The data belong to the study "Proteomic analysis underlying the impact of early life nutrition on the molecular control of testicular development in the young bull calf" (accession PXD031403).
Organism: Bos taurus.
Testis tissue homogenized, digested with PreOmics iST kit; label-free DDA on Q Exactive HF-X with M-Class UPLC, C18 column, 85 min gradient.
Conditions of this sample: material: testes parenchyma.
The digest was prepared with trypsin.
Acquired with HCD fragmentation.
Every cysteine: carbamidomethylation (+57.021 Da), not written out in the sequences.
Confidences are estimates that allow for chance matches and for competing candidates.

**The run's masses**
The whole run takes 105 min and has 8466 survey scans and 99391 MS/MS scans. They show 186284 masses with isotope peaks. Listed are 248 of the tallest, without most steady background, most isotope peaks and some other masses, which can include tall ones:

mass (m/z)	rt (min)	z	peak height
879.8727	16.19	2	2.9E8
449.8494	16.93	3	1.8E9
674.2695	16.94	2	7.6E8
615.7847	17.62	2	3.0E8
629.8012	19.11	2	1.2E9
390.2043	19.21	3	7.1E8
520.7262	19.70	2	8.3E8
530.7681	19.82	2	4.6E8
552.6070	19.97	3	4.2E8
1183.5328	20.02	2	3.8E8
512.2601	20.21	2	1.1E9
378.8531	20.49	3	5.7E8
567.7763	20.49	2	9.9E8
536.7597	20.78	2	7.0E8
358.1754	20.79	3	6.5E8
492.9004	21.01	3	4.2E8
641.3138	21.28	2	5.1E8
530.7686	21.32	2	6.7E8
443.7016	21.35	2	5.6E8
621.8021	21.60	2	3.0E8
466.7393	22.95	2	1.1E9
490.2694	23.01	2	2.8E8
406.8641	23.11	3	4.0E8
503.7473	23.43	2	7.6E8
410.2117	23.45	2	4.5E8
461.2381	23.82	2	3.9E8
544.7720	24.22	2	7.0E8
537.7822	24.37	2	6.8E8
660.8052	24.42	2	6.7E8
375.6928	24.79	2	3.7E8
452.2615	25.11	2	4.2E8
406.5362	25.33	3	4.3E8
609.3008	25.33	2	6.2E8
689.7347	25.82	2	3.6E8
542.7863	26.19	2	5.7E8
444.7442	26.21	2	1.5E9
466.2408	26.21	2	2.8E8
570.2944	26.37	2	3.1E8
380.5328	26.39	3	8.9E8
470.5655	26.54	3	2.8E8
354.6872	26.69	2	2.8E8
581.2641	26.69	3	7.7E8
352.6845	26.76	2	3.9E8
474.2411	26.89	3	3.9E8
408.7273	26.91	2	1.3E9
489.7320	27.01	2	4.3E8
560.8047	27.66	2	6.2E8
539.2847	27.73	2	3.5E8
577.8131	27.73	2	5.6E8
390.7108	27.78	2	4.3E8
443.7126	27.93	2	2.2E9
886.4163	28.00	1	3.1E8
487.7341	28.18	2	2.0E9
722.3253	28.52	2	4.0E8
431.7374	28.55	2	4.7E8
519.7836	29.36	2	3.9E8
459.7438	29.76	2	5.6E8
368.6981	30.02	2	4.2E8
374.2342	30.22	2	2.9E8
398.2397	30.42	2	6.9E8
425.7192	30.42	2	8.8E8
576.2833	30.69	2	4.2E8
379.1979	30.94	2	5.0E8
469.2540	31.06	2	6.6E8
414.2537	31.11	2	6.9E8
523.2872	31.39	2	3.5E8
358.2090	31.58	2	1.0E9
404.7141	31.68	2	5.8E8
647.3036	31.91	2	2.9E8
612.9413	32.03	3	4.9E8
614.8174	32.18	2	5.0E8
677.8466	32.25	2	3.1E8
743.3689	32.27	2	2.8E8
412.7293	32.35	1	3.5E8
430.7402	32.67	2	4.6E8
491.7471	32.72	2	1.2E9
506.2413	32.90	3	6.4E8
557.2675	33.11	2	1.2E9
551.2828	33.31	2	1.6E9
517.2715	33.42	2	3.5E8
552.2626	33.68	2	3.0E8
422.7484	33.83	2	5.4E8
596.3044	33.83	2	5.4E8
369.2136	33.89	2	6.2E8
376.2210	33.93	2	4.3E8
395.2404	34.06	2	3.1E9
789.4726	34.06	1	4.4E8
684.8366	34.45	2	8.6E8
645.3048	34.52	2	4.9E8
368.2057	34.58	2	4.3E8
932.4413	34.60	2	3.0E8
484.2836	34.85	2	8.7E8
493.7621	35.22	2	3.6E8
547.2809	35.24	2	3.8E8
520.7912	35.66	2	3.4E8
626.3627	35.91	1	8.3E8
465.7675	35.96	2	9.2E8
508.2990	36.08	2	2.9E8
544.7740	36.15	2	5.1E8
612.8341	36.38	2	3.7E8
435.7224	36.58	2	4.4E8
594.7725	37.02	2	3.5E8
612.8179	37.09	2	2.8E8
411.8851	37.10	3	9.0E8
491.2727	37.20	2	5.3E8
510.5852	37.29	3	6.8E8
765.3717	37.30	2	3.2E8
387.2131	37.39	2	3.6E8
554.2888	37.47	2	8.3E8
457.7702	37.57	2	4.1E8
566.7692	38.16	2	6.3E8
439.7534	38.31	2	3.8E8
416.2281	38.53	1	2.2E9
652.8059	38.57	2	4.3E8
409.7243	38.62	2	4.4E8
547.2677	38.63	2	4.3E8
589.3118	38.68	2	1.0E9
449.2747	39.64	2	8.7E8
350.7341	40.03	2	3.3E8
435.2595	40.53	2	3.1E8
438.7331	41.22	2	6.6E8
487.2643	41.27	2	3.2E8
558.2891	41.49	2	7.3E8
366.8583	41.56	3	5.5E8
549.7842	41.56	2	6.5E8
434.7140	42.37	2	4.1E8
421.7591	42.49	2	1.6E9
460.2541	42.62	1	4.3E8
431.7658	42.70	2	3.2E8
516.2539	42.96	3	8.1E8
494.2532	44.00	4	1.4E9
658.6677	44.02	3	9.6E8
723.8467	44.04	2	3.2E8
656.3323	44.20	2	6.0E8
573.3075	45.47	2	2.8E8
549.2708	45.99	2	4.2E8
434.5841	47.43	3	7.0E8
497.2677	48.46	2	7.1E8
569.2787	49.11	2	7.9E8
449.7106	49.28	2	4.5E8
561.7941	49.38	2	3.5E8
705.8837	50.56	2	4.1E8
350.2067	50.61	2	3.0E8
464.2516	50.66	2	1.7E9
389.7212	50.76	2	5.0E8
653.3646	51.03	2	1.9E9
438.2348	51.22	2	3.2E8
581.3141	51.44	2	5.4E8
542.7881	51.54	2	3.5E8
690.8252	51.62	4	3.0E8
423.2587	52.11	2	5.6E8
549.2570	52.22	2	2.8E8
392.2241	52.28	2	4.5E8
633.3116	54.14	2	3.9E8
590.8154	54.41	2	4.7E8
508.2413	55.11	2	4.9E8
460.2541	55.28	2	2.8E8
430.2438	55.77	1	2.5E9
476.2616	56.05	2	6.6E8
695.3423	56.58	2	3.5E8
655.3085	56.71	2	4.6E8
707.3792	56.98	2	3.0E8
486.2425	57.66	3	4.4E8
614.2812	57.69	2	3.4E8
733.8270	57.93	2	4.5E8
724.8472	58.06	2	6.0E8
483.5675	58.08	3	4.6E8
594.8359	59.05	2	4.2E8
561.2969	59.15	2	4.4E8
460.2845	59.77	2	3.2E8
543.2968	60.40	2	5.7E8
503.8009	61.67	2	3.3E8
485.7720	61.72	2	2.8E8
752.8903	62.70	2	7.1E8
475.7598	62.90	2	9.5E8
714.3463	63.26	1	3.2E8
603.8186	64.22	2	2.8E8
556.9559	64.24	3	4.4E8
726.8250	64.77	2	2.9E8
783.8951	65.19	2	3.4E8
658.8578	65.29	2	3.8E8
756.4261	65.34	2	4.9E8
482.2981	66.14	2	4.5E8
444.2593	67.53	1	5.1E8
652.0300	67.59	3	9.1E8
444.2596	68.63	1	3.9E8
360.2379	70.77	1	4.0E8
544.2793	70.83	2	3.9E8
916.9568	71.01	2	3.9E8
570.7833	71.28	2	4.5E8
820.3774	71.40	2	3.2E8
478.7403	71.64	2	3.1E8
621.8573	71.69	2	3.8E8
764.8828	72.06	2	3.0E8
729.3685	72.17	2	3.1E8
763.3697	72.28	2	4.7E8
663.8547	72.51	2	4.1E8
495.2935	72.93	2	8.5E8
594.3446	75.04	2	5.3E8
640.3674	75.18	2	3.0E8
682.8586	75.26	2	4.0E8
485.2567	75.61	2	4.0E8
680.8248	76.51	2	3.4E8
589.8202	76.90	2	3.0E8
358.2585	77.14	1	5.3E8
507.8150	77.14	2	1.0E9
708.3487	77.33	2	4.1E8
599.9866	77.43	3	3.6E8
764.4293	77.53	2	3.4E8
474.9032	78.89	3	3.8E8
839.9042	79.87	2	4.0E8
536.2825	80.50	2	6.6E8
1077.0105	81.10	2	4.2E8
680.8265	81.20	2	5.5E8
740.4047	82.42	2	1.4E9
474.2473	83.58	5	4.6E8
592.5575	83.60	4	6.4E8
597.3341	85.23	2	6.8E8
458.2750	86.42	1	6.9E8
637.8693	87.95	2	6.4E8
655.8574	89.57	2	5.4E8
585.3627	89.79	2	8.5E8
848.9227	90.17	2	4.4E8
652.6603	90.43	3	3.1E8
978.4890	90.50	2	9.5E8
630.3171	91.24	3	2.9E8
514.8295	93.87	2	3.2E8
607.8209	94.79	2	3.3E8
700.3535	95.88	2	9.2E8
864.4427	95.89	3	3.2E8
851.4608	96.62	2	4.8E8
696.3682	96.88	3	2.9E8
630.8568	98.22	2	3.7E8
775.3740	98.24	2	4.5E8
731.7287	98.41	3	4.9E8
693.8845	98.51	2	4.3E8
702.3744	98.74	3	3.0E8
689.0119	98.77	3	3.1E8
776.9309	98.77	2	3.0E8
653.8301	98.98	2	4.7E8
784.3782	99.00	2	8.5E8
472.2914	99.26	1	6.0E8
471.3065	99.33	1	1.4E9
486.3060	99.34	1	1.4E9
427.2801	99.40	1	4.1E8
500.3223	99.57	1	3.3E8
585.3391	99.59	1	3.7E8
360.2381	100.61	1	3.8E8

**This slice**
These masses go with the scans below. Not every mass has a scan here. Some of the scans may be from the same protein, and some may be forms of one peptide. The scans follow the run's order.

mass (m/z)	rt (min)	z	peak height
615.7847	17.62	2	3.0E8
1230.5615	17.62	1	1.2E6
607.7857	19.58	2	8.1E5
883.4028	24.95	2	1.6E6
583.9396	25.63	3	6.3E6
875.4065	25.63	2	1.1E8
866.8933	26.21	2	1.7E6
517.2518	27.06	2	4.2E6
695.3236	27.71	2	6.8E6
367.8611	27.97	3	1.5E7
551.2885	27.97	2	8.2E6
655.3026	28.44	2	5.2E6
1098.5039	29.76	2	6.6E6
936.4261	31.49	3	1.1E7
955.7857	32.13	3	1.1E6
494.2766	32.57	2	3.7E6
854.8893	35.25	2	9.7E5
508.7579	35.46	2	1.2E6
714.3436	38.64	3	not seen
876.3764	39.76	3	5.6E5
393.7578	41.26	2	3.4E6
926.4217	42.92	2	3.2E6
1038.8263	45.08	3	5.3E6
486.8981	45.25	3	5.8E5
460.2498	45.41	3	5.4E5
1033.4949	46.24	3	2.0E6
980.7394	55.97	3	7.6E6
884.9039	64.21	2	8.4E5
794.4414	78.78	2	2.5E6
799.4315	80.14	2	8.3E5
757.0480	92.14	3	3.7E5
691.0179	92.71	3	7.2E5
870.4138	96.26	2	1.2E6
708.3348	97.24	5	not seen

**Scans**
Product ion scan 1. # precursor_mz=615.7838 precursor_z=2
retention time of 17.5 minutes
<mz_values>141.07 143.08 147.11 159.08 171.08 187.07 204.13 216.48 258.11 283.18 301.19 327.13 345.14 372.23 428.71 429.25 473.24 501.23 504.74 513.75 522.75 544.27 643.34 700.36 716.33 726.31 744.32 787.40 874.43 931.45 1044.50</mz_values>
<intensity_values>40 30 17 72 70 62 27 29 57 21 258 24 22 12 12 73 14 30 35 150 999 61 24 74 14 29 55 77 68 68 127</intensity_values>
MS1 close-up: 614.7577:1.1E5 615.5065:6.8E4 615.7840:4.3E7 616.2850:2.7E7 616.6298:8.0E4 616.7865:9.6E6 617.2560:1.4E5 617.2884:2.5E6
Potential peptides:
1. GEP[Oxidation]GSSGVDGAPGK - 90%
Source protein: Collagen alpha-1(III) chain (COL3A1, P04258)
Explained peaks:
m/z 522.75: y12++
m/z 301.19: y3+
m/z 513.75: y12-H2O++
m/z 1044.50: y12+
m/z 787.40: y9+
m/z 700.36: y8+
m/z 429.25: y5+
m/z 159.08: a2+
m/z 171.08: internal P[Oxidation]G
m/z 931.45: y11+
m/z 874.43: y10+
m/z 187.07: b2+
m/z 544.27: y6+
m/z 258.11: internal P[Oxidation]GS
m/z 143.08: internal P[Oxidation]G-CO
m/z 501.23: internal P[Oxidation]GSSGV
m/z 204.13: y2+
m/z 643.34: y7+
m/z 345.14: internal P[Oxidation]GSS
m/z 283.18: y3-H2O+
m/z 147.11: y1+
m/z 428.71: y10-H2O++
m/z 372.23: y4+

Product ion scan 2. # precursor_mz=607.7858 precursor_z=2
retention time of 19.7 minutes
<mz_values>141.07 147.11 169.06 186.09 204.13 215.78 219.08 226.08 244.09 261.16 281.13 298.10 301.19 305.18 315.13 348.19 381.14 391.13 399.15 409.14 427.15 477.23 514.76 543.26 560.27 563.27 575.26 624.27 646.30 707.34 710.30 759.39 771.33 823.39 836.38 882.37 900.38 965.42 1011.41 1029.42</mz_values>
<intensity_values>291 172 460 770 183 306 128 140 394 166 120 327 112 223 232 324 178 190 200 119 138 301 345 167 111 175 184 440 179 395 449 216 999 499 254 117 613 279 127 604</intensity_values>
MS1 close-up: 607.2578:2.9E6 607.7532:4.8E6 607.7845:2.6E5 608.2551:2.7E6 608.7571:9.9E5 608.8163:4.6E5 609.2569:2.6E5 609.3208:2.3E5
Against scan 1, this peptide measures about 16.00 Da lighter. Recurring here: that scan's y1+, y2+ and y3+. Moved by the same mass, divided by the ion's charge: that scan's y12++ to 514.76.
Potential peptides:
1. GEPGSSGVDGAPGK - 90%
Source protein: Collagen alpha-1(III) chain (COL3A1, P04258)
Explained peaks:
m/z 169.06: b2-H2O+
m/z 514.76: y12++
m/z 204.13: y2+
m/z 147.11: y1+
m/z 301.19: y3+
Probably mixed in: GDAM[Oxidation]IM[Oxidation]EETGK (2+), giving b3+ 244.09, y3+ 305.18, b4+ 391.13, y5+ 563.27, y6+ 710.30, y7+ 823.39

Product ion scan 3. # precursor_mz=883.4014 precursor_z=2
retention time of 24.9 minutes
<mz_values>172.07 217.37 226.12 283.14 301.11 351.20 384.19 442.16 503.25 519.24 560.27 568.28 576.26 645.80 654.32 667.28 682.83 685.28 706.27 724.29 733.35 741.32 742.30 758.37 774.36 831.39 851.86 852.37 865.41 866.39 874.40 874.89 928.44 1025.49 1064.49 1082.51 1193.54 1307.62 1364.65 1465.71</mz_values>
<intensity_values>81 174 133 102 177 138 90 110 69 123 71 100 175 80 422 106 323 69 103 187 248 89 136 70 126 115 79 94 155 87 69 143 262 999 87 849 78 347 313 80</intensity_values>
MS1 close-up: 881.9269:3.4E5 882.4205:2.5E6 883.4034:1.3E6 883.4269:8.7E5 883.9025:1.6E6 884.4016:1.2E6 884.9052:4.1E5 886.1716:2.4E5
Potential peptides:
1. NGETGPQGPP[Oxidation]GPTGPSGDK - 30%
2. NGETGPQGPPGPTGP[Oxidation]SGDK - 25%
3. NGETGPQGPPGP[Oxidation]TGPSGDK - 20%
Positional isomers that this scan does not fully resolve.
Source protein: Collagen alpha-1(III) chain (COL3A1, P04258), if the peptide is right
Explained peaks for the first candidate:
m/z 1025.49: y11+
m/z 1082.51: y12+
m/z 654.32: y14++
m/z 1307.62: y14+
m/z 682.83: y15++
m/z 1364.65: y15+
m/z 928.44: y10+
m/z 733.35: y16++
m/z 724.29: b8-NH3+
m/z 301.11: b3+
m/z 874.89: p-NH3++
m/z 226.12: internal PQ
m/z 442.16: b5-NH3+
m/z 283.14: internal GPQ
m/z 741.32: b8+
m/z 172.07: b2+
m/z 645.80: y14-NH3++
m/z 1193.54: y13-NH3+
m/z 560.27: y6+
m/z 758.37: y8+
m/z 503.25: y5+
m/z 874.40: p-H2O++

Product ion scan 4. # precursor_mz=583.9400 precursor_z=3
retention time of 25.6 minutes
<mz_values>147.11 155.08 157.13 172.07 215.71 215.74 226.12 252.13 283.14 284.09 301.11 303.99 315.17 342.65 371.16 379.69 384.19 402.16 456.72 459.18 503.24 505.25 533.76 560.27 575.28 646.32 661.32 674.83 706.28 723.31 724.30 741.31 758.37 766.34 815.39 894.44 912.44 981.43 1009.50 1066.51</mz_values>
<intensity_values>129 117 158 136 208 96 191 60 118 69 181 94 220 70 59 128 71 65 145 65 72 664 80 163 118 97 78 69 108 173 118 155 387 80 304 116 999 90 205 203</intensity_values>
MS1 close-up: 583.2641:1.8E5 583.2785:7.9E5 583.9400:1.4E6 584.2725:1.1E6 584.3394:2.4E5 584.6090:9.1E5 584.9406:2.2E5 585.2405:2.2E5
Potential peptides:
1. NGETGPQGPPGPTGPSGDK - 99%
Source protein: Collagen alpha-1(III) chain (COL3A1, P04258)
Explained peaks:
m/z 912.44: y10+
m/z 505.25: y11++
m/z 758.37: y8+
m/z 815.39: y9+
m/z 1009.50: y11+
m/z 1066.51: y12+
m/z 226.12: internal PQ
m/z 301.11: b3+
m/z 723.31: b8-H2O+
m/z 560.27: y6+
m/z 741.31: b8+
m/z 456.72: y10++
m/z 172.07: b2+
m/z 147.11: y1+
m/z 379.69: y8++
m/z 283.14: internal GPQ
m/z 724.30: b8-NH3+
m/z 155.08: internal GP
m/z 894.44: y10-H2O+
m/z 646.32: y14++
m/z 533.76: y12++
m/z 661.32: y7+
m/z 503.24: y5+
m/z 384.19: internal TGPQ
m/z 674.83: y15++
m/z 284.09: b3-NH3+
m/z 402.16: b4+
m/z 459.18: b5+
m/z 252.13: internal GPP

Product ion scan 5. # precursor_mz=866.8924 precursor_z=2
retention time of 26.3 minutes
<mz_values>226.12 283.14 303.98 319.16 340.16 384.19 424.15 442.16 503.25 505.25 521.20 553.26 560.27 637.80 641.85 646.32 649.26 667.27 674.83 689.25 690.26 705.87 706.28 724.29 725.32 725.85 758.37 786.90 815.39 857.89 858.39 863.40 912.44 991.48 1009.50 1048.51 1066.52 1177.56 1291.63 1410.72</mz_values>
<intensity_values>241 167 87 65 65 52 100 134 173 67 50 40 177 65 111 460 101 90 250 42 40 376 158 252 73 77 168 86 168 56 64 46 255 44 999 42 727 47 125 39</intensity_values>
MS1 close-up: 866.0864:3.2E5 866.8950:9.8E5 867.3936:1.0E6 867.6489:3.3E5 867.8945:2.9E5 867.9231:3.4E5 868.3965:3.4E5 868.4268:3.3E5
Compared with scan 4, the neutral mass is about 17.03 Da lighter. Recurring here: scan 4's y8+, y9+, y10+, y11+, y11++, y12+, y14++ and y15++. Moved by the same mass: scan 4's b5+ to 442.16, b8+ to 724.29.
Potential peptides:
1. N[Ammonia-loss]GETGPQGPPGPTGPSGDK - 70%
Source protein: Collagen alpha-1(III) chain (COL3A1, P04258), if the peptide is right
Explained peaks:
m/z 1009.50: y11+
m/z 1066.52: y12+
m/z 646.32: y14++
m/z 912.44: y10+
m/z 724.29: b8+
m/z 674.83: y15++
m/z 226.12: internal PQ
m/z 560.27: y6+
m/z 503.25: y5+
m/z 758.37: y8+
m/z 815.39: y9+
m/z 283.14: internal GPQ
m/z 706.28: b8-H2O+
m/z 442.16: b5+
m/z 1291.63: y14+
m/z 649.26: b7-H2O+
m/z 424.15: b5-H2O+
m/z 667.27: b7+
m/z 505.25: y11++
m/z 340.16: internal GPQG
m/z 637.80: y14-NH3++
m/z 319.16: y3+
m/z 858.39: p-H2O++ iso1
m/z 857.89: p-H2O++
m/z 384.19: internal TGPQ
m/z 521.20: b6-H2O+
m/z 1177.56: y13-NH3+
m/z 1048.51: y12-H2O+

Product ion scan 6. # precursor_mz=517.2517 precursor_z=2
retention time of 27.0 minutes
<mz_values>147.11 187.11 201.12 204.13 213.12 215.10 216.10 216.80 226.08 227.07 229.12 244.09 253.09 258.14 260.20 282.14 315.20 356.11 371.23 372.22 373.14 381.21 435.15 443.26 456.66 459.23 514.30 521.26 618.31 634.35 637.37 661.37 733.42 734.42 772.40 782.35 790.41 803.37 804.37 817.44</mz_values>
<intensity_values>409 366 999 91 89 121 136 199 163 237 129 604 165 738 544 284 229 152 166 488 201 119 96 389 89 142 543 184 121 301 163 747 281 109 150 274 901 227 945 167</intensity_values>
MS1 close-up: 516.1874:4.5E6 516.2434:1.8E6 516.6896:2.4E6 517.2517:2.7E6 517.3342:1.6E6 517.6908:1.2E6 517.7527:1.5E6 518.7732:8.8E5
Potential peptides:
1. DQEFAAGPAK - 99%
Source protein: Protein 4.1 (EPB41L3, A0AAA9T5S5)
Explained peaks:
m/z 201.12: y2-NH3+
m/z 790.41: y8+
m/z 661.37: y7+
m/z 244.09: b2+
m/z 514.30: y6+
m/z 372.22: y4+
m/z 147.11: y1+
m/z 443.26: y5+
m/z 227.07: b2-NH3+
m/z 315.20: y3+
m/z 373.14: b3+
m/z 226.08: b2-H2O+
m/z 356.11: b3-NH3+
m/z 772.40: y8-H2O+
m/z 216.10: a2+

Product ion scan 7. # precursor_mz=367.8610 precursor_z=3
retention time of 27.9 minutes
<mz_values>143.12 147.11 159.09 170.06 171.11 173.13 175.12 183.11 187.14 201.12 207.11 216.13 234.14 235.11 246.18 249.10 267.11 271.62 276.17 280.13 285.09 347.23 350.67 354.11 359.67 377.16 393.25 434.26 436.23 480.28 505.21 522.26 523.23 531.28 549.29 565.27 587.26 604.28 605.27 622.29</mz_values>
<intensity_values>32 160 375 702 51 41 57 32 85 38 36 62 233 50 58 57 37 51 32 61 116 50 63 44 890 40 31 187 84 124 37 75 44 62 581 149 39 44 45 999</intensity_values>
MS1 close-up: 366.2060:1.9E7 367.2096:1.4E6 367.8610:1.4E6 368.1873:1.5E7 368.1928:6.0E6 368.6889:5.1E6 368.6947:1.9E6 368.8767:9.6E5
Potential peptides:
1. EHQQVSFVK - 99%
Source protein: Glutaredoxin-3 (GLRX3, Q58DA7)
Explained peaks:
m/z 622.29: b5+
m/z 147.11: y1+
m/z 480.28: y4+
m/z 246.18: y2+
m/z 249.10: b2-H2O+
m/z 605.27: b5-NH3+
m/z 523.23: b4+
m/z 604.28: b5-H2O+
m/z 377.16: b3-H2O+
m/z 267.11: b2+
m/z 505.21: b4-H2O+
m/z 393.25: y3+

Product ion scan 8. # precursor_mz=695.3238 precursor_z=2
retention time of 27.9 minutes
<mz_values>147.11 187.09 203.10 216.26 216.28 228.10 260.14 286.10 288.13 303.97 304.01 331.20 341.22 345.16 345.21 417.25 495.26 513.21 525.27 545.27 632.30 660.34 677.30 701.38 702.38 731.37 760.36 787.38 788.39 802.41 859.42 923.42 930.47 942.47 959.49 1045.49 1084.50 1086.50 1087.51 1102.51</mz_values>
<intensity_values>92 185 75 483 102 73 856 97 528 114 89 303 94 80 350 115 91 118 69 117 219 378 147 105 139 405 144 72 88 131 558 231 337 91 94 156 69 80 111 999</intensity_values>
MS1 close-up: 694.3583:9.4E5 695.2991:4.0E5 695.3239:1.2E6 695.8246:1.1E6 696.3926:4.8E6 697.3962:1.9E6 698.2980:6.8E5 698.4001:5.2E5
Potential peptides:
1. TWGDAGAAGGGGTPSK - 99%
Source protein: cAMP-dependent protein kinase type II-beta regulatory subunit (PRKAR2B, P31322)
Explained peaks:
m/z 1102.51: y14+
m/z 260.14: a2+
m/z 859.42: y11+
m/z 288.13: b2+
m/z 731.37: y9+
m/z 660.34: y8+
m/z 930.47: y12+
m/z 331.20: y3+
m/z 1045.49: y13+
m/z 802.41: y10+
m/z 513.21: b5-H2O+
m/z 147.11: y1+
m/z 345.16: b3+
m/z 1084.50: y14-H2O+

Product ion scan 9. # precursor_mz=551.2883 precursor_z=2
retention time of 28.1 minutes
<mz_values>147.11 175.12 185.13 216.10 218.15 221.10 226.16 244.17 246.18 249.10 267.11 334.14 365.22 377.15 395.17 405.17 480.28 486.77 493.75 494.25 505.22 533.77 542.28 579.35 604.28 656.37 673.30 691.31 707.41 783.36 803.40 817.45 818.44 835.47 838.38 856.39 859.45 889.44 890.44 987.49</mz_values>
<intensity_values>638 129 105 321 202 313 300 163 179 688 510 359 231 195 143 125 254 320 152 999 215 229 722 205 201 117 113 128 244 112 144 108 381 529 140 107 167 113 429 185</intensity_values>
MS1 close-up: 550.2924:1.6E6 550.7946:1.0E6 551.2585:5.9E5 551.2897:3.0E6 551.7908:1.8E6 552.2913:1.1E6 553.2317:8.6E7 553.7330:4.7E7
The same neutral mass as scan 7, at another charge and at about the same time. The peaks in common include that scan's b2+, y1+, y2+ and y4+.
Potential peptides:
1. EHQQVSFVK - 99%
Source protein: Glutaredoxin-3 (GLRX3, Q58DA7)
Explained peaks:
m/z 542.28: p-H2O++
m/z 249.10: b2-H2O+
m/z 147.11: y1+
m/z 835.47: y7+
m/z 267.11: b2+
m/z 818.44: y7-NH3+
m/z 486.77: y8++
m/z 480.28: y4+
m/z 707.41: y6+
m/z 505.22: b4-H2O+
m/z 579.35: y5+
m/z 604.28: b5-H2O+
m/z 377.15: b3-H2O+
m/z 246.18: y2+
m/z 395.17: b3+
m/z 838.38: b7-H2O+
m/z 691.31: b6-H2O+
m/z 856.39: b7+

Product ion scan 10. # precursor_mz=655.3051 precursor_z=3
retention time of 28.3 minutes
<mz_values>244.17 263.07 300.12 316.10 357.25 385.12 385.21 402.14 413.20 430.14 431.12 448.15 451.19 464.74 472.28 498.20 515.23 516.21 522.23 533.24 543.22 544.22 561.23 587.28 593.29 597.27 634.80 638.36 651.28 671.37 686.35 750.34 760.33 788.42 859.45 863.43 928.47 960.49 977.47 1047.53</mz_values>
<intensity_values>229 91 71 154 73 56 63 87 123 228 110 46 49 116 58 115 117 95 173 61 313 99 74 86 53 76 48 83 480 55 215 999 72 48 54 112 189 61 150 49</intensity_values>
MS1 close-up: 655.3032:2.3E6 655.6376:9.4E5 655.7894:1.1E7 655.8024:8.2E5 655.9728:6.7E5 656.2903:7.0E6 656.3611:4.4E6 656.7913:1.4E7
Potential peptides: no confident match

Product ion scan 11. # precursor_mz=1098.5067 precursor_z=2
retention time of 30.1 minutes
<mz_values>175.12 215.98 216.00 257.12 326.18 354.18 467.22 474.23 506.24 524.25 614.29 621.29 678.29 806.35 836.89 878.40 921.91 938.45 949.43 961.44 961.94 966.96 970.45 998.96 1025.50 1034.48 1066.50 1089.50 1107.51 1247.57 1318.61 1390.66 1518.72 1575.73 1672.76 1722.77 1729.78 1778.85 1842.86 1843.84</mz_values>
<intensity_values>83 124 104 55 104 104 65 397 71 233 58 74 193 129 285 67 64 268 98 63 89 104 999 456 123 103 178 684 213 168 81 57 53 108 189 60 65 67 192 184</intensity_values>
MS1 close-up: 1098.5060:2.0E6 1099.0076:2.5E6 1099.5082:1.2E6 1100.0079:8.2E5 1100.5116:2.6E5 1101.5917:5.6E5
Potential peptides:
1. GAAGPP[Oxidation]GPP[Oxidation]GSAGTP[Oxidation]GLQGM[Oxidation]P[Oxidation]GER - 75%
Source protein: Collagen alpha-1(III) chain (COL3A1, P04258), if the peptide is right
Explained peaks:
m/z 970.45: y20++
m/z 1089.50: y10+
m/z 998.96: y21++
m/z 474.23: y4+
m/z 836.89: y17++
m/z 938.45: y20-CH4SO++
m/z 524.25: b7+
m/z 1107.51: b14+
m/z 678.29: y6+
m/z 1672.76: y17+
m/z 1066.50: p-CH4SO++
m/z 1247.57: y12+
m/z 806.35: y7+
m/z 1025.50: y10-CH4SO+
m/z 1575.73: b19+
m/z 354.18: b5+
m/z 326.18: a5+
m/z 1034.48: y22++
m/z 949.43: b12+
m/z 961.94: y20-NH3++
m/z 175.12: y1+
m/z 1318.61: y13+
m/z 621.29: b8+
m/z 506.24: b7-H2O+
m/z 878.40: b11+
m/z 1729.78: y18+
m/z 467.22: b6+
m/z 921.91: y19++
m/z 961.44: y20-H2O++
m/z 1722.77: b20+
m/z 614.29: y6-CH4SO+
m/z 1390.66: b17+
m/z 257.12: b4+
m/z 1518.72: b18+

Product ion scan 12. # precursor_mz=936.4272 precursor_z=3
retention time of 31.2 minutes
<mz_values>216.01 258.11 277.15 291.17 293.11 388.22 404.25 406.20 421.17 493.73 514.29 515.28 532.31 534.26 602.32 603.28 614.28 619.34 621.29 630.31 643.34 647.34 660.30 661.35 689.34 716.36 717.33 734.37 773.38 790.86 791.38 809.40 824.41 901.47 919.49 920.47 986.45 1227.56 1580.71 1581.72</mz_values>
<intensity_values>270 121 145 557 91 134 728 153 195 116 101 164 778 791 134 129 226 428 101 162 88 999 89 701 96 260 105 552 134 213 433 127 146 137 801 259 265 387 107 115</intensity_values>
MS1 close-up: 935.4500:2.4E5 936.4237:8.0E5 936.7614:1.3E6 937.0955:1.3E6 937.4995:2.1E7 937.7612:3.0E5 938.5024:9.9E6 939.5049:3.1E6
Potential peptides:
1. GGP[Oxidation]GERGEQGPP[Oxidation]GPAGFP[Oxidation]GAP[Oxidation]GQNGEP[Oxidation]GAK - 25%
Source protein: Collagen alpha-1(III) chain (COL3A1, P04258), if the peptide is right
Explained peaks:
m/z 1227.56: y13+
m/z 986.45: y10+
m/z 614.28: y13++
m/z 790.86: b17++
m/z 388.22: y4+
m/z 493.73: y10++
m/z 1581.72: y17-H2O+
m/z 1580.71: b17+
m/z 717.33: b16++

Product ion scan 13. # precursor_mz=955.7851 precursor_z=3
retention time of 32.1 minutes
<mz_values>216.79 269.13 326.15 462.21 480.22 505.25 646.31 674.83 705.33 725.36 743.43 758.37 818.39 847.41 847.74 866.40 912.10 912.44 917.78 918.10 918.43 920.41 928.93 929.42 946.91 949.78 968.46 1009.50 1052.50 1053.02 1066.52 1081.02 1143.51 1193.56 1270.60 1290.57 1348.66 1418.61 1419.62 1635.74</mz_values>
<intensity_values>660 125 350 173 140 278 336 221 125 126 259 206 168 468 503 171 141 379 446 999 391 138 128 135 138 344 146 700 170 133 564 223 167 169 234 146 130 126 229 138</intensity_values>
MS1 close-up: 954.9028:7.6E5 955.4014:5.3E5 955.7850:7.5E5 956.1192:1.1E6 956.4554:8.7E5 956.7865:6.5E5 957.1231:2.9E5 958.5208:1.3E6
Relative to scan 4, the neutral mass is about 1115.54 Da heavier. The peaks in common include that scan's y8+, y10+, y11+, y11++, y12+, y14++ and y15++.
Potential peptides:
1. GGPGGPGPQGPAGKN[Deamidated]GETGPQGPPGPTGPSGDK - 85%
Source protein: Collagen alpha-1(III) chain (COL3A1, P04258)
Explained peaks:
m/z 1009.50: y11+
m/z 1066.52: y12+
m/z 912.44: y10+
m/z 326.15: b5+
m/z 949.78: p-H2O+++
m/z 646.31: y14++
m/z 505.25: y11++
m/z 1270.60: y28++
m/z 1081.02: y24++
m/z 674.83: y15++
m/z 758.37: y8+
m/z 462.21: b7-H2O+
m/z 1052.50: y23++
m/z 1193.56: y26++
m/z 818.39: y18++
m/z 968.46: y21++
m/z 480.22: b7+
m/z 920.41: b22-NH3++
m/z 1635.74: y18+
m/z 1348.66: y15+
m/z 928.93: b22++
m/z 725.36: y16++
m/z 269.13: b4+
m/z 705.33: b9+

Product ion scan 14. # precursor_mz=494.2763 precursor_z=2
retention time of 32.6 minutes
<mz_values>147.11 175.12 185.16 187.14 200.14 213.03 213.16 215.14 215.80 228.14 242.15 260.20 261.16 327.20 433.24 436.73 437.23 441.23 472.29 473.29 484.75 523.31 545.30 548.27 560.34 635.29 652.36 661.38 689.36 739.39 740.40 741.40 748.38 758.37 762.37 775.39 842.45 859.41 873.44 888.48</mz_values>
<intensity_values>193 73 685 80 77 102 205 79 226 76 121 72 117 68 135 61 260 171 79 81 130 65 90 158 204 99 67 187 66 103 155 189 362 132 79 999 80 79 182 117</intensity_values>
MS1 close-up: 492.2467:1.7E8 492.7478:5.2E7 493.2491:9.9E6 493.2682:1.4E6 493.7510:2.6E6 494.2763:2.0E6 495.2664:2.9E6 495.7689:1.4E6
Potential peptides:
1. VINLDQGTK - 99%
Source protein: Ig-like domain-containing protein (LOC512286, A0AAF6DM70)
Explained peaks:
m/z 775.39: y7+
m/z 185.16: a2+
m/z 213.16: b2+
m/z 147.11: y1+
m/z 548.27: y5+
m/z 740.40: b7+
m/z 433.24: y4+
m/z 758.37: y7-NH3+
m/z 888.48: y8+
m/z 200.14: internal IN-CO
m/z 228.14: internal IN
m/z 327.20: b3+

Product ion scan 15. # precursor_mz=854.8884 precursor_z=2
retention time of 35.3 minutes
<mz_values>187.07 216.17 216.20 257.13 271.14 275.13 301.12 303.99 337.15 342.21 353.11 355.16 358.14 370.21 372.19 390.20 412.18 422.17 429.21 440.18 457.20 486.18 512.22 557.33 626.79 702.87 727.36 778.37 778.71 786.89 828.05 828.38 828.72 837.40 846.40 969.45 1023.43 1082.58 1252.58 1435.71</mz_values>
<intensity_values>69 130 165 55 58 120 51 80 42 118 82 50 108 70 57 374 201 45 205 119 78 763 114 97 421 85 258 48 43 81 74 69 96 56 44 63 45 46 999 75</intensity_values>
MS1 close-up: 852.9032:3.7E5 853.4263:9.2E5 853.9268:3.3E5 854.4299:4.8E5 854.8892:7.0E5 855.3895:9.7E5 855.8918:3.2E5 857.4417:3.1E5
Potential peptides:
1. GENGVPGENGAPGPM[Oxidation]GPR - 90%
Source protein: a variant or close relative of Collagen alpha-1(III) chain (COL3A1, P04258)
Explained peaks:
m/z 1252.58: y13+
m/z 626.79: y13++
m/z 727.36: y7+
m/z 429.21: a5+
m/z 440.18: b5-NH3+
m/z 358.14: b4+
m/z 457.20: b5+
m/z 187.07: b2+
m/z 969.45: y10+
m/z 271.14: internal NGV
m/z 301.12: b3+

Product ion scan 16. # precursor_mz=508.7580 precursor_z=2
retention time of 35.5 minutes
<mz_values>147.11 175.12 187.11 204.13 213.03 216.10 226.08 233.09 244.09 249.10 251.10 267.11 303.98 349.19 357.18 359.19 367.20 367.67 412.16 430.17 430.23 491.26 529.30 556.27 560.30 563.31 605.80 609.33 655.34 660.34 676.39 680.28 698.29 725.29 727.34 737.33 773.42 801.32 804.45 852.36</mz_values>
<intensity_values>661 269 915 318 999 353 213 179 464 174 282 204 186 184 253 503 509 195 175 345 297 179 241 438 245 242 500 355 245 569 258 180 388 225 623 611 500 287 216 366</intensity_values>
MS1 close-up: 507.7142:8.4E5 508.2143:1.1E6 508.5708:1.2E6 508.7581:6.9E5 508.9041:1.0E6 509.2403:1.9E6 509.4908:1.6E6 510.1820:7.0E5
Potential peptides:
1. NEIMVAPDK - 99%
Source protein: Dynein light chain roadblock-type 1 (DYNLRB1, Q3T140)
Explained peaks:
m/z 147.11: y1+
m/z 660.34: y6+
m/z 359.19: y3+
m/z 773.42: y7+
m/z 244.09: b2+
m/z 216.10: a2+
m/z 430.23: y4+
m/z 357.18: b3+
m/z 529.30: y5+
m/z 226.08: b2-H2O+

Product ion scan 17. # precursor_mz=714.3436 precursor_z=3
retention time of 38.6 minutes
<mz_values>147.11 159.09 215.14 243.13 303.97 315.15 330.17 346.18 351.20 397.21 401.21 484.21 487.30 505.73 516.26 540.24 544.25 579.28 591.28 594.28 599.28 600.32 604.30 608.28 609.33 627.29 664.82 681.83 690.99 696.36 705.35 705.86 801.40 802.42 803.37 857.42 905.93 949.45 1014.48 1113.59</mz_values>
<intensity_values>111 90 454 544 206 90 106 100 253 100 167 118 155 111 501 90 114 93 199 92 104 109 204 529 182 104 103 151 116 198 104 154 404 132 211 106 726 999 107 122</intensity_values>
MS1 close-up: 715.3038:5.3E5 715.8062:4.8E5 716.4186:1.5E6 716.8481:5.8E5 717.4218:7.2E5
Potential peptides:
1. LESPGSRPEQEEPLTDAER picked at isotope +1 - 90%
Source protein: Tight junction associated protein 1 (TJAP1, A0A3Q1M4E6)
Explained peaks:
m/z 949.45: y17++
m/z 905.93: y16++
m/z 243.13: b2+
m/z 215.14: a2+
m/z 801.40: y7+
m/z 604.30: y16+++
m/z 591.28: y5+
m/z 401.21: y7++
m/z 330.17: b3+
m/z 857.42: y15++
m/z 594.28: y10++

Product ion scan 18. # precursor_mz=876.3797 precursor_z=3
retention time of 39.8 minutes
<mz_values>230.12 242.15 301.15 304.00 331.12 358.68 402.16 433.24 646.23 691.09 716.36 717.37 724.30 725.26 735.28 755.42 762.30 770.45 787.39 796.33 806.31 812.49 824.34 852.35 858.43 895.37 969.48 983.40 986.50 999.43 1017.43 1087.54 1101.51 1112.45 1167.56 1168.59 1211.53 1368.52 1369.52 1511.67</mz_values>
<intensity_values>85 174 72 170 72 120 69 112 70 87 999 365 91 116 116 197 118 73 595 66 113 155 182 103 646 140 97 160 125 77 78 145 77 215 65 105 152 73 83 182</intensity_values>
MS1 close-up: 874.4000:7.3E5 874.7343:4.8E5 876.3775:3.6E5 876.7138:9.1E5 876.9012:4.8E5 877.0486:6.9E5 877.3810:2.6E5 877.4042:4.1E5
Potential peptides:
1. ASGDACYVAGDDADTATQAAPADASGAK - 90%
Source protein: Protein 4.1 (EPB41L3, A0AAA9T5S5)
Explained peaks:
m/z 716.36: y8+
m/z 858.43: y10+
m/z 787.39: y9+
m/z 824.34: b8+
m/z 1087.54: y12+
m/z 895.37: b9+
m/z 986.50: y11+
m/z 358.68: y8++
m/z 725.26: b7+
m/z 806.31: b8-H2O+
m/z 433.24: y5+
m/z 969.48: y11-NH3+
m/z 230.12: internal TQ
m/z 1369.52: b14+ iso1
m/z 1368.52: b14+
m/z 331.12: b4+
m/z 301.15: y7-H2O++
m/z 402.16: b5+

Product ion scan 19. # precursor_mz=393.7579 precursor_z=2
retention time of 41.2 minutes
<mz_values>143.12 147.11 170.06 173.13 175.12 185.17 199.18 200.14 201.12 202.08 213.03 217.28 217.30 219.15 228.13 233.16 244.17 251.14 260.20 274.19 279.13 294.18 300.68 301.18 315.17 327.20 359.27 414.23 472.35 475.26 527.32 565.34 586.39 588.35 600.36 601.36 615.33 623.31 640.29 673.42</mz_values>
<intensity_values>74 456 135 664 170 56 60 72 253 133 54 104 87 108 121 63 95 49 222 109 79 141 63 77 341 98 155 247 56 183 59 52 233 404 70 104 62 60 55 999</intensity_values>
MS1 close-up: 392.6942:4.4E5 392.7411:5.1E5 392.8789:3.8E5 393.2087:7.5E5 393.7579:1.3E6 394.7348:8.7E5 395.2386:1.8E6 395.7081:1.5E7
Potential peptides:
1. ISNIVIK - 95%
Source protein: GPI-anchor transamidase component PIGS (PIGS, Q3SZL5)
Explained peaks:
m/z 673.42: y6+
m/z 173.13: a2+
m/z 147.11: y1+
m/z 315.17: b3+
m/z 201.12: b2+
m/z 414.23: internal SNIV
m/z 586.39: y5+
m/z 260.20: y2+
m/z 359.27: y3+
m/z 202.08: internal SN
m/z 228.13: internal NI
m/z 327.20: internal NIV
m/z 200.14: internal NI-CO
m/z 527.32: b5+
m/z 472.35: y4+

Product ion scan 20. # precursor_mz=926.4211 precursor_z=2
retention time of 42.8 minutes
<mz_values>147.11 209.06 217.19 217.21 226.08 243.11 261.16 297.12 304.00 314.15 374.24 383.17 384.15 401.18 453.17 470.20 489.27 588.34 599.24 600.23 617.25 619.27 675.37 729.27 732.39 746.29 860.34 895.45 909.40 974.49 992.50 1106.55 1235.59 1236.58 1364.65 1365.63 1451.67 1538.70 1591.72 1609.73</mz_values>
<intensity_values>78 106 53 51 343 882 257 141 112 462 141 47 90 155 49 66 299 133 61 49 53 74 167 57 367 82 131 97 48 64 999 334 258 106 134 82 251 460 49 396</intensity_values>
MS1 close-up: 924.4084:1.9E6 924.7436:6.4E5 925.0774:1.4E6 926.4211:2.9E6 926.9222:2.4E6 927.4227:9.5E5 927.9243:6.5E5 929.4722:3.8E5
Potential peptides:
1. NQASSEENPYGSVDLNK - 99%
Source protein: Angiotensin-converting enzyme 2 (ACE2, Q58DD0)
Explained peaks:
m/z 992.50: y9+
m/z 243.11: b2+
m/z 314.15: b3+
m/z 1538.70: y14+
m/z 1609.73: y15+
m/z 732.39: y7+
m/z 226.08: b2-NH3+
m/z 1106.55: y10+
m/z 489.27: y4+
m/z 1235.59: y11+
m/z 261.16: y2+
m/z 1451.67: y13+
m/z 675.37: y6+
m/z 401.18: b4+
m/z 374.24: y3+
m/z 297.12: b3-NH3+
m/z 1364.65: y12+
m/z 588.34: y5+
m/z 860.34: b8+
m/z 895.45: y8+
m/z 384.15: b4-NH3+
m/z 746.29: b7+
m/z 147.11: y1+
m/z 470.20: b5-H2O+
m/z 974.49: y9-H2O+
m/z 599.24: b6-H2O+
m/z 729.27: b7-NH3+
m/z 617.25: b6+
m/z 600.23: b6-NH3+
m/z 383.17: b4-H2O+

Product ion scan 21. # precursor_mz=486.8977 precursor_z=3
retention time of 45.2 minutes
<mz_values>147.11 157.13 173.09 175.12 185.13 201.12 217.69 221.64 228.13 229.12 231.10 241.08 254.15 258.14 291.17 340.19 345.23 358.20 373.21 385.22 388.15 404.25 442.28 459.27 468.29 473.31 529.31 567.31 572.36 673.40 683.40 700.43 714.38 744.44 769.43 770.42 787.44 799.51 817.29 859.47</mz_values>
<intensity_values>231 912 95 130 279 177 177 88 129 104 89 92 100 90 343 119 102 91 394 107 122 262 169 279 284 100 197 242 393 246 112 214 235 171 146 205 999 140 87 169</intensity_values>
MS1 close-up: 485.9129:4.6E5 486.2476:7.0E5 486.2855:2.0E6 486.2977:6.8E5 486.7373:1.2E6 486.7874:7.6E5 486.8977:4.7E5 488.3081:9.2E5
Potential peptides:
1. GDAHECFISPVAR - 90%
Source protein: Monofunctional C1-tetrahydrofolate synthase, mitochondrial (MTHFD1L, Q0VCR7)
Explained peaks:
m/z 529.31: y5+
m/z 442.28: y4+
m/z 175.12: y1+
m/z 345.23: y3+
m/z 221.64: y4++
m/z 817.29: b7+
Probably mixed in: EEFYIGSK (2+), giving y1+ 147.11, y3+ 291.17, y4+ 404.25, y5+ 567.31, y6+ 714.38

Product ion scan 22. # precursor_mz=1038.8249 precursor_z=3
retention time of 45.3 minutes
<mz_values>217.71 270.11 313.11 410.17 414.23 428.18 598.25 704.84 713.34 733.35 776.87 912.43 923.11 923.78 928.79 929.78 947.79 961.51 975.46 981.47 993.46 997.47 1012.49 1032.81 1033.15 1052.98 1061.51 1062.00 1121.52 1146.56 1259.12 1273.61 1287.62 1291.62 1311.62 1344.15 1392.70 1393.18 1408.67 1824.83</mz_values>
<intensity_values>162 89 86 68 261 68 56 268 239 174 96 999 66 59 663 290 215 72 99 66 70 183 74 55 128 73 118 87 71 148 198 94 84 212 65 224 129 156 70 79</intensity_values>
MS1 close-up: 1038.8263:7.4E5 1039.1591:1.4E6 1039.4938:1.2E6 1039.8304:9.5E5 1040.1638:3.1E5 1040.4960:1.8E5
Potential peptides:
1. GDTGPP[Oxidation]GPQGLQGLP[Oxidation]GTSGPP[Oxidation]GENGKP[Oxidation]GEP[Oxidation]GPK - 35%
Source protein: Collagen alpha-1(III) chain (COL3A1, P04258), if the peptide is right
Explained peaks:
m/z 912.43: y19++
m/z 704.84: y14++
m/z 414.23: y4+
m/z 713.34: y7+
m/z 1344.15: y28++
m/z 947.79: y30+++
m/z 1291.62: b14+
m/z 1259.12: y26++
m/z 997.47: y21++
m/z 733.35: y15++
m/z 1146.56: y24++
m/z 1033.15: p-NH3+++
m/z 1061.51: y22++
m/z 975.46: b11-H2O+
m/z 776.87: y16++
m/z 1273.61: b14-H2O+
m/z 313.11: b4-H2O+
m/z 1287.62: y27++
m/z 1012.49: y10+
m/z 1052.98: y22-NH3++
m/z 1121.52: b12+
m/z 993.46: b11+
m/z 1408.67: y14+
m/z 428.18: b5+
m/z 410.17: b5-H2O+
m/z 981.47: y31+++
m/z 1311.62: y13+
m/z 598.25: b7+
m/z 1032.81: p-H2O+++

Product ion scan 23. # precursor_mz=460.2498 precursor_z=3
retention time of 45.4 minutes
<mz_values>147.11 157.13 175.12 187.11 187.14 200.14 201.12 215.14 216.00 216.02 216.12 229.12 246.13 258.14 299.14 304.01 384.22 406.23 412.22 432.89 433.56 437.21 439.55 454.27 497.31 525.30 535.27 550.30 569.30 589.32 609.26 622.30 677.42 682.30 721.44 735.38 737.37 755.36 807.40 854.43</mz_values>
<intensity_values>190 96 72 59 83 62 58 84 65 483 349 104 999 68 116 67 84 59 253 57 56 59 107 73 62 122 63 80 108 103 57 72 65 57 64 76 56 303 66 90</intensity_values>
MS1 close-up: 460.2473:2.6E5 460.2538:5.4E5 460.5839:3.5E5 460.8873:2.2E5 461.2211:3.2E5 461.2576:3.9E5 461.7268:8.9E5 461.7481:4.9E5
Potential peptides:
1. PSNLLVGEDGHIK - 99%
Source protein: calcium/calmodulin-dependent protein kinase (CAMKK2, A0A3Q1LWT7)
Explained peaks:
m/z 755.36: y7+
m/z 412.22: b4+
m/z 147.11: y1+
m/z 525.30: b5+
m/z 299.14: b3+
m/z 569.30: y5+
m/z 589.32: y11-NH3++
m/z 854.43: y8+
m/z 384.22: a4+
m/z 454.27: y4+
m/z 497.31: a5+

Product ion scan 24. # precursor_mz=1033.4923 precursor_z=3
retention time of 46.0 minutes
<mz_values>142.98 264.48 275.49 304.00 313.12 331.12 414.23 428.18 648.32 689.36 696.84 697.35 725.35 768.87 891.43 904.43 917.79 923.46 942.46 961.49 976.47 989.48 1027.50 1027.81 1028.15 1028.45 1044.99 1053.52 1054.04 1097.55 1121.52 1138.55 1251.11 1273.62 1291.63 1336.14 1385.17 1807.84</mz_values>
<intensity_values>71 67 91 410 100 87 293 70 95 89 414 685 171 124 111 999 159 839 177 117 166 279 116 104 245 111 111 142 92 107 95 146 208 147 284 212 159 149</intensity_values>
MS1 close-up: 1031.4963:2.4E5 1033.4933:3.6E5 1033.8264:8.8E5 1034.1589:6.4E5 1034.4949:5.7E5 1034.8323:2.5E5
Potential peptides:
1. GDTGPP[Oxidation]GPQGLQGLP[Oxidation]GTSGPP[Oxidation]GENGKPGEP[Oxidation]GPK - 35%
Source protein: Collagen alpha-1(III) chain (COL3A1, P04258), if the peptide is right
Explained peaks:
m/z 904.43: y19++
m/z 697.35: y7+
m/z 696.84: y14++
m/z 414.23: y4+
m/z 1291.63: b14+
m/z 989.48: y21++
m/z 1028.15: p-NH3+++ iso1
m/z 1336.14: y28++
m/z 1251.11: y26++
m/z 942.46: y30+++
m/z 725.35: y15++
m/z 1807.84: y19+
m/z 1273.62: b14-H2O+
m/z 1138.55: y24++
m/z 1053.52: y22++
m/z 768.87: y16++
m/z 1027.50: p-H2O+++
m/z 1044.99: y22-NH3++
m/z 1027.81: p-NH3+++
m/z 313.12: b4-H2O+
m/z 648.32: y13++
m/z 1121.52: b12+
m/z 331.12: b4+
m/z 428.18: b5+

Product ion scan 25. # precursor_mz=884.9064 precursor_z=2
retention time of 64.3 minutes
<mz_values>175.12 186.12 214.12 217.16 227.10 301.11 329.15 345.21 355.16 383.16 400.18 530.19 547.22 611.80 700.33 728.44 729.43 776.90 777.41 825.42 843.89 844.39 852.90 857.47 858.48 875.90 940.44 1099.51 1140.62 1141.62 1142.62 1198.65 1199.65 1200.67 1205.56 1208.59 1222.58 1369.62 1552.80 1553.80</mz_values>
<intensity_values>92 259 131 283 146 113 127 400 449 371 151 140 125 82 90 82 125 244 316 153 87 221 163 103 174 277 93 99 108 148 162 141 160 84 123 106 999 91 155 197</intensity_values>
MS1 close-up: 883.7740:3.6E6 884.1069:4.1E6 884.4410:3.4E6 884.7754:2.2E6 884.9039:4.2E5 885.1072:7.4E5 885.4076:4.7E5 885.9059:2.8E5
Potential peptides:
1. QGDVM[Oxidation]PNADSTWYLR - 90%
Source protein: Ig-like domain-containing protein (LOC512286, A0AAF6DM70)
Explained peaks:
m/z 1222.58: y10+
m/z 383.16: b4-NH3+
m/z 875.90: p-H2O++
m/z 852.90: p-CH4SO++
m/z 825.42: y6+
m/z 400.18: b4+
m/z 530.19: b5-NH3+
m/z 547.22: b5+
m/z 1205.56: y10-NH3+
m/z 301.11: b3+
m/z 940.44: y7+
m/z 175.12: y1+
m/z 1369.62: y11+
m/z 611.80: y10++
Probably mixed in: NVDAPAASSEGVPEQGPSVEGLNVPTK (3+), giving b2+ 214.12, b3+ 329.15, y3+ 345.21, y8+ 857.47, y11+ 1140.62

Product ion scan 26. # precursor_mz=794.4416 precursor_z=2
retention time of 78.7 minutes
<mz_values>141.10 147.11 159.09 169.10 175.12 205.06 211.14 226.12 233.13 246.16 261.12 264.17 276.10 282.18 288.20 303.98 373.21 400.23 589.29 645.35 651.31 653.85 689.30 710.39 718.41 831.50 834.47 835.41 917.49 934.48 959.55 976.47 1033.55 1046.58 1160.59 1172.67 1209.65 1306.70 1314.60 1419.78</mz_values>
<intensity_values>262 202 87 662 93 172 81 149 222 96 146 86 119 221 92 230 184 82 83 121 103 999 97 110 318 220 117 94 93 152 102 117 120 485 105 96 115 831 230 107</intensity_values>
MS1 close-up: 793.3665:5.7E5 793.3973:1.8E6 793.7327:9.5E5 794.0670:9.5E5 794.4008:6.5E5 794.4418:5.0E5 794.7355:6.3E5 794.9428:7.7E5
Potential peptides:
1. APLPYSQISGLNSLK - 99%
Source protein: GPI-anchor transamidase component PIGS (PIGS, Q3SZL5)
Explained peaks:
m/z 653.85: y12++
m/z 1306.70: y12+
m/z 169.10: b2+
m/z 1046.58: y10+
m/z 718.41: y7+
m/z 141.10: a2+
m/z 233.13: internal PY-CO
m/z 282.18: b3+
m/z 831.50: y8+
m/z 147.11: y1+
m/z 261.12: internal PY
m/z 645.35: y12-NH3++
m/z 1209.65: y11+
m/z 710.39: y13++
m/z 1419.78: y13+
m/z 959.55: y9+
m/z 264.17: b3-H2O+
m/z 211.14: internal PL

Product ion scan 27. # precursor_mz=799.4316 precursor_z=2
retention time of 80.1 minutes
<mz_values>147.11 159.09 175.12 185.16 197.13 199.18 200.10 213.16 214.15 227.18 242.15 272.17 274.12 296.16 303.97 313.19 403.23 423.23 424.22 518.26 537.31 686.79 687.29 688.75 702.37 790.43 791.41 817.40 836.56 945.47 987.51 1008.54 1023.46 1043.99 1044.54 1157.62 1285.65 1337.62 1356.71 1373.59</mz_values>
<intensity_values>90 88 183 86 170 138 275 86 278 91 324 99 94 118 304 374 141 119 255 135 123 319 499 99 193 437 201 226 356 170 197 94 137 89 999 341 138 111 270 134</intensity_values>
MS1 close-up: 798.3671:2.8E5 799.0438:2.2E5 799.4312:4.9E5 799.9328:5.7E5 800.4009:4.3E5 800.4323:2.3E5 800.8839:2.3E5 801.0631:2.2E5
Potential peptides:
1. QLAQLGGLDAIDVER - 99%
Source protein: ADP-ribosylhydrolase ARH1 (ADPRH, Q32KR8)
Explained peaks:
m/z 1044.54: y10+
m/z 790.43: p-H2O++
m/z 313.19: b3+
m/z 1157.62: y11+
m/z 242.15: b2+
m/z 214.15: a2+
m/z 200.10: internal AQ
m/z 1356.71: y13+
m/z 424.22: b4-NH3+
m/z 817.40: y7+
m/z 987.51: y9+
m/z 702.37: y6+
m/z 175.12: y1+
m/z 403.23: y3+
m/z 1285.65: y12+
m/z 518.26: y4+
m/z 537.31: b5-NH3+
m/z 423.23: b4-H2O+
m/z 296.16: b3-NH3+

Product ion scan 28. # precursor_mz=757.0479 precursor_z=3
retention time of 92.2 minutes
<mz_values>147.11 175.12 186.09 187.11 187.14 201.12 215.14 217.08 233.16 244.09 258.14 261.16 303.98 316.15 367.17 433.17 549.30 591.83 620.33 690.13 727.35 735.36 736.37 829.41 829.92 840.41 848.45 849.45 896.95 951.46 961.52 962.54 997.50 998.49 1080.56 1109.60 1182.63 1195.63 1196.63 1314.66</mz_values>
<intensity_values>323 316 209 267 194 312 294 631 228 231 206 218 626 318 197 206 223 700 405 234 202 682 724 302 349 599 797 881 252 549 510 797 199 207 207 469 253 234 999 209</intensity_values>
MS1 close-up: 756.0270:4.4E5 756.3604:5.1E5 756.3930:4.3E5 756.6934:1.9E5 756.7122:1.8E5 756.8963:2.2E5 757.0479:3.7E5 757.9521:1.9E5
Potential peptides: no reliable match

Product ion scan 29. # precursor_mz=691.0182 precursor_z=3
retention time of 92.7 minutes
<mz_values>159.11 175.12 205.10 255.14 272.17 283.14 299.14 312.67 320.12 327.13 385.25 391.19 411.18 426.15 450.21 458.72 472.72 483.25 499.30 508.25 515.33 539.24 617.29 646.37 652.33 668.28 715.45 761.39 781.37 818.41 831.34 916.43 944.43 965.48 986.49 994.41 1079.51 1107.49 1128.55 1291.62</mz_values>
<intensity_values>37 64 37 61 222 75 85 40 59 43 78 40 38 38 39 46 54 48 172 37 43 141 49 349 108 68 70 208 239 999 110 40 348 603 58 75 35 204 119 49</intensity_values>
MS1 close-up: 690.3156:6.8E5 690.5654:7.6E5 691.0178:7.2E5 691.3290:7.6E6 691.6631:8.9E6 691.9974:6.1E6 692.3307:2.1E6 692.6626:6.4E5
Potential peptides:
1. VSDDTVMHLATAEALLEAGK - 60%
Source protein: ADP-ribosylhydrolase ARH1 (ADPRH, Q32KR8), if the peptide is right
Explained peaks:
m/z 499.30: y5-H2O+
m/z 986.49: y19++
m/z 159.11: a2+
Probably mixed in: ICHQIEYYFGDFNLPR (3+), giving y1+ 175.12, y2+ 272.17, y3+ 385.25, b3+ 411.18, b4+ 539.24, y5+ 646.37, b5+ 652.33, y6+ 761.39, b6+ 781.37, y7+ 818.41, b7+ 944.43, y8+ 965.48, b8+ 1107.49, y9+ 1128.55, y10+ 1291.62

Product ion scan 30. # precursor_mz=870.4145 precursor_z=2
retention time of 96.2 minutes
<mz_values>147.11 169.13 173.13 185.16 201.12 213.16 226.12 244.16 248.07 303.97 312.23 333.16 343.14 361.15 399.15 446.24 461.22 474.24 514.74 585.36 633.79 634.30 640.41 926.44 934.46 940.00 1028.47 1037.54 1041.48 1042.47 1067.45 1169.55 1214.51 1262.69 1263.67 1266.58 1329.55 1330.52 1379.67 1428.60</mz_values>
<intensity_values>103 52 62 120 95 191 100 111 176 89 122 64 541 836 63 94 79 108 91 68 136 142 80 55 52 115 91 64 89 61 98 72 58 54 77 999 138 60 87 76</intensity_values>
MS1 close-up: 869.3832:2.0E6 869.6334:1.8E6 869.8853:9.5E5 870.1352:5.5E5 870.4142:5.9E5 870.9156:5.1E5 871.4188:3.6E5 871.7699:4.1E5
Potential peptides:
1. CSLLPQDMMSYIGPK - 99%
Source protein: GPI-anchor transamidase component PIGS (PIGS, Q3SZL5)
Explained peaks:
m/z 1266.58: y11+
m/z 361.15: b3+
m/z 343.14: b3-H2O+
m/z 248.07: b2+
m/z 244.16: y2+
m/z 474.24: b4+
m/z 147.11: y1+
m/z 226.12: internal PQ
m/z 201.12: internal SL
m/z 446.24: a4+
m/z 1379.67: y12+
m/z 333.16: a3+
m/z 173.13: internal SL-CO
m/z 926.44: y8+

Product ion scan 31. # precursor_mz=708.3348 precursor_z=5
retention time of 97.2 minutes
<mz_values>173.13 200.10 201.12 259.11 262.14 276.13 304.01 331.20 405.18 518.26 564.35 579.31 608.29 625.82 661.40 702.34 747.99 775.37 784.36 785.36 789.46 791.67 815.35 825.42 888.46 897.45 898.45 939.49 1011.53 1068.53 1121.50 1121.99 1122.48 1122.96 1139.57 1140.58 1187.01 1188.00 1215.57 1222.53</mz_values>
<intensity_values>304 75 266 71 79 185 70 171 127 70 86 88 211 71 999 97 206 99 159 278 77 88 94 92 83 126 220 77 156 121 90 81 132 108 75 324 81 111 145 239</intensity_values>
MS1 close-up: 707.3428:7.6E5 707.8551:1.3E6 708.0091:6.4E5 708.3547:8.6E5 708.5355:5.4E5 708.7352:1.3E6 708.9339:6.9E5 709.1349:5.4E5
Potential peptides:
1. VTMDDFLTAHHEMGHIQYDMAYAAQPYLLR - 60%
Source protein: Angiotensin-converting enzyme 2 (ACE2, Q58DD0), if the peptide is right
Explained peaks:
m/z 661.40: y5+
m/z 173.13: a2+
m/z 201.12: b2+
m/z 1222.53: b21++
m/z 747.99: b19+++
m/z 331.20: y5++
m/z 815.35: b21+++
m/z 1121.50: b19++
m/z 791.67: b20+++
m/z 564.35: y4+
m/z 1187.01: b20++
m/z 789.46: y6+
m/z 200.10: internal AQ
Probably mixed in: FQELIFEDFAR (2+), giving b2+ 276.13, b3+ 405.18, b4+ 518.26, y6+ 784.36, y7+ 897.45, y9+ 1139.57

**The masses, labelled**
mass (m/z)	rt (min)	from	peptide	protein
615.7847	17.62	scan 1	GEP[Oxidation]GSSGVDGAPGK	COL3A1
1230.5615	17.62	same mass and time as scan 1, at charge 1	GEP[Oxidation]GSSGVDGAPGK	COL3A1
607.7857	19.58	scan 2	GEPGSSGVDGAPGK	COL3A1
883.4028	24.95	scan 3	NGETGPQGPP[Oxidation]GPTGPSGDK (only a guess)	COL3A1, if the peptide is right
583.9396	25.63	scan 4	NGETGPQGPPGPTGPSGDK	COL3A1
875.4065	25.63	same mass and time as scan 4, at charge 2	NGETGPQGPPGPTGPSGDK	COL3A1
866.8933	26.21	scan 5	N[Ammonia-loss]GETGPQGPPGPTGPSGDK (uncertain)	COL3A1, if the peptide is right
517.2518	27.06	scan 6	DQEFAAGPAK	EPB41L3
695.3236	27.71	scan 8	TWGDAGAAGGGGTPSK	PRKAR2B
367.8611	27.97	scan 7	EHQQVSFVK	GLRX3
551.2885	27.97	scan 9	EHQQVSFVK	GLRX3
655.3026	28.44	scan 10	not assigned	-
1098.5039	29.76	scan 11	GAAGPP[Oxidation]GPP[Oxidation]GSAGTP[Oxidation]GLQGM[Oxidation]P[Oxidation]GER (uncertain)	COL3A1, if the peptide is right
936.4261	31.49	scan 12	GGP[Oxidation]GERGEQGPP[Oxidation]GPAGFP[Oxidation]GAP[Oxidation]GQNGEP[Oxidation]GAK (only a guess)	COL3A1, if the peptide is right
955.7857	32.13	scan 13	GGPGGPGPQGPAGKN[Deamidated]GETGPQGPPGPTGPSGDK	COL3A1
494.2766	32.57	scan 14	VINLDQGTK	Ig-like domain-containing protein (A0AAF6DM70)
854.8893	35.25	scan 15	GENGVPGENGAPGPM[Oxidation]GPR	a variant or close relative of COL3A1
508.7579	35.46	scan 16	NEIMVAPDK	DYNLRB1
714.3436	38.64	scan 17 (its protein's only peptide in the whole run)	LESPGSRPEQEEPLTDAER picked at isotope +1	TJAP1 (rests on one peptide)
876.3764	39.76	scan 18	ASGDACYVAGDDADTATQAAPADASGAK	EPB41L3
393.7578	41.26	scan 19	ISNIVIK	PIGS
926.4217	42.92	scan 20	NQASSEENPYGSVDLNK	ACE2
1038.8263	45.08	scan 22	GDTGPP[Oxidation]GPQGLQGLP[Oxidation]GTSGPP[Oxidation]GENGKP[Oxidation]GEP[Oxidation]GPK (only a guess)	COL3A1, if the peptide is right
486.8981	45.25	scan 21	GDAHECFISPVAR	MTHFD1L
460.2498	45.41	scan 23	PSNLLVGEDGHIK	CAMKK2
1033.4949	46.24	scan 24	GDTGPP[Oxidation]GPQGLQGLP[Oxidation]GTSGPP[Oxidation]GENGKPGEP[Oxidation]GPK (only a guess)	COL3A1, if the peptide is right
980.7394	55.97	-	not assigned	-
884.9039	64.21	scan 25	QGDVM[Oxidation]PNADSTWYLR	Ig-like domain-containing protein (A0AAF6DM70)
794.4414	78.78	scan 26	APLPYSQISGLNSLK	PIGS
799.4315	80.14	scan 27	QLAQLGGLDAIDVER	ADPRH
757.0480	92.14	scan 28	not assigned	-
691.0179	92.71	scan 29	VSDDTVMHLATAEALLEAGK (uncertain)	ADPRH, if the peptide is right
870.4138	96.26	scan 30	CSLLPQDMMSYIGPK	PIGS
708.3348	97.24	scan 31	VTMDDFLTAHHEMGHIQYDMAYAAQPYLLR (uncertain)	ACE2, if the peptide is right

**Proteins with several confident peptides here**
- Scans 1, 2, 4, 13 and 15: 4 peptides of Collagen alpha-1(III) chain (COL3A1, P04258) or of its close relatives. Scans 3, 5, 11, 12, 22 and 24 may belong here too.
- Scans 6 and 18: 2 peptides of Protein 4.1 (EPB41L3, A0AAA9T5S5). These scans cover residues 68-77 and 689-716 of its 913 residues.
- Scans 14 and 25: 2 peptides of Ig-like domain-containing protein (LOC512286, A0AAF6DM70). These scans cover residues 248-256 and 333-347 of its 418 residues.
- Scans 19, 26 and 30: 3 peptides of GPI-anchor transamidase component PIGS (PIGS, Q3SZL5). These scans cover residues 44-58, 151-165 and 452-458 of its 555 residues.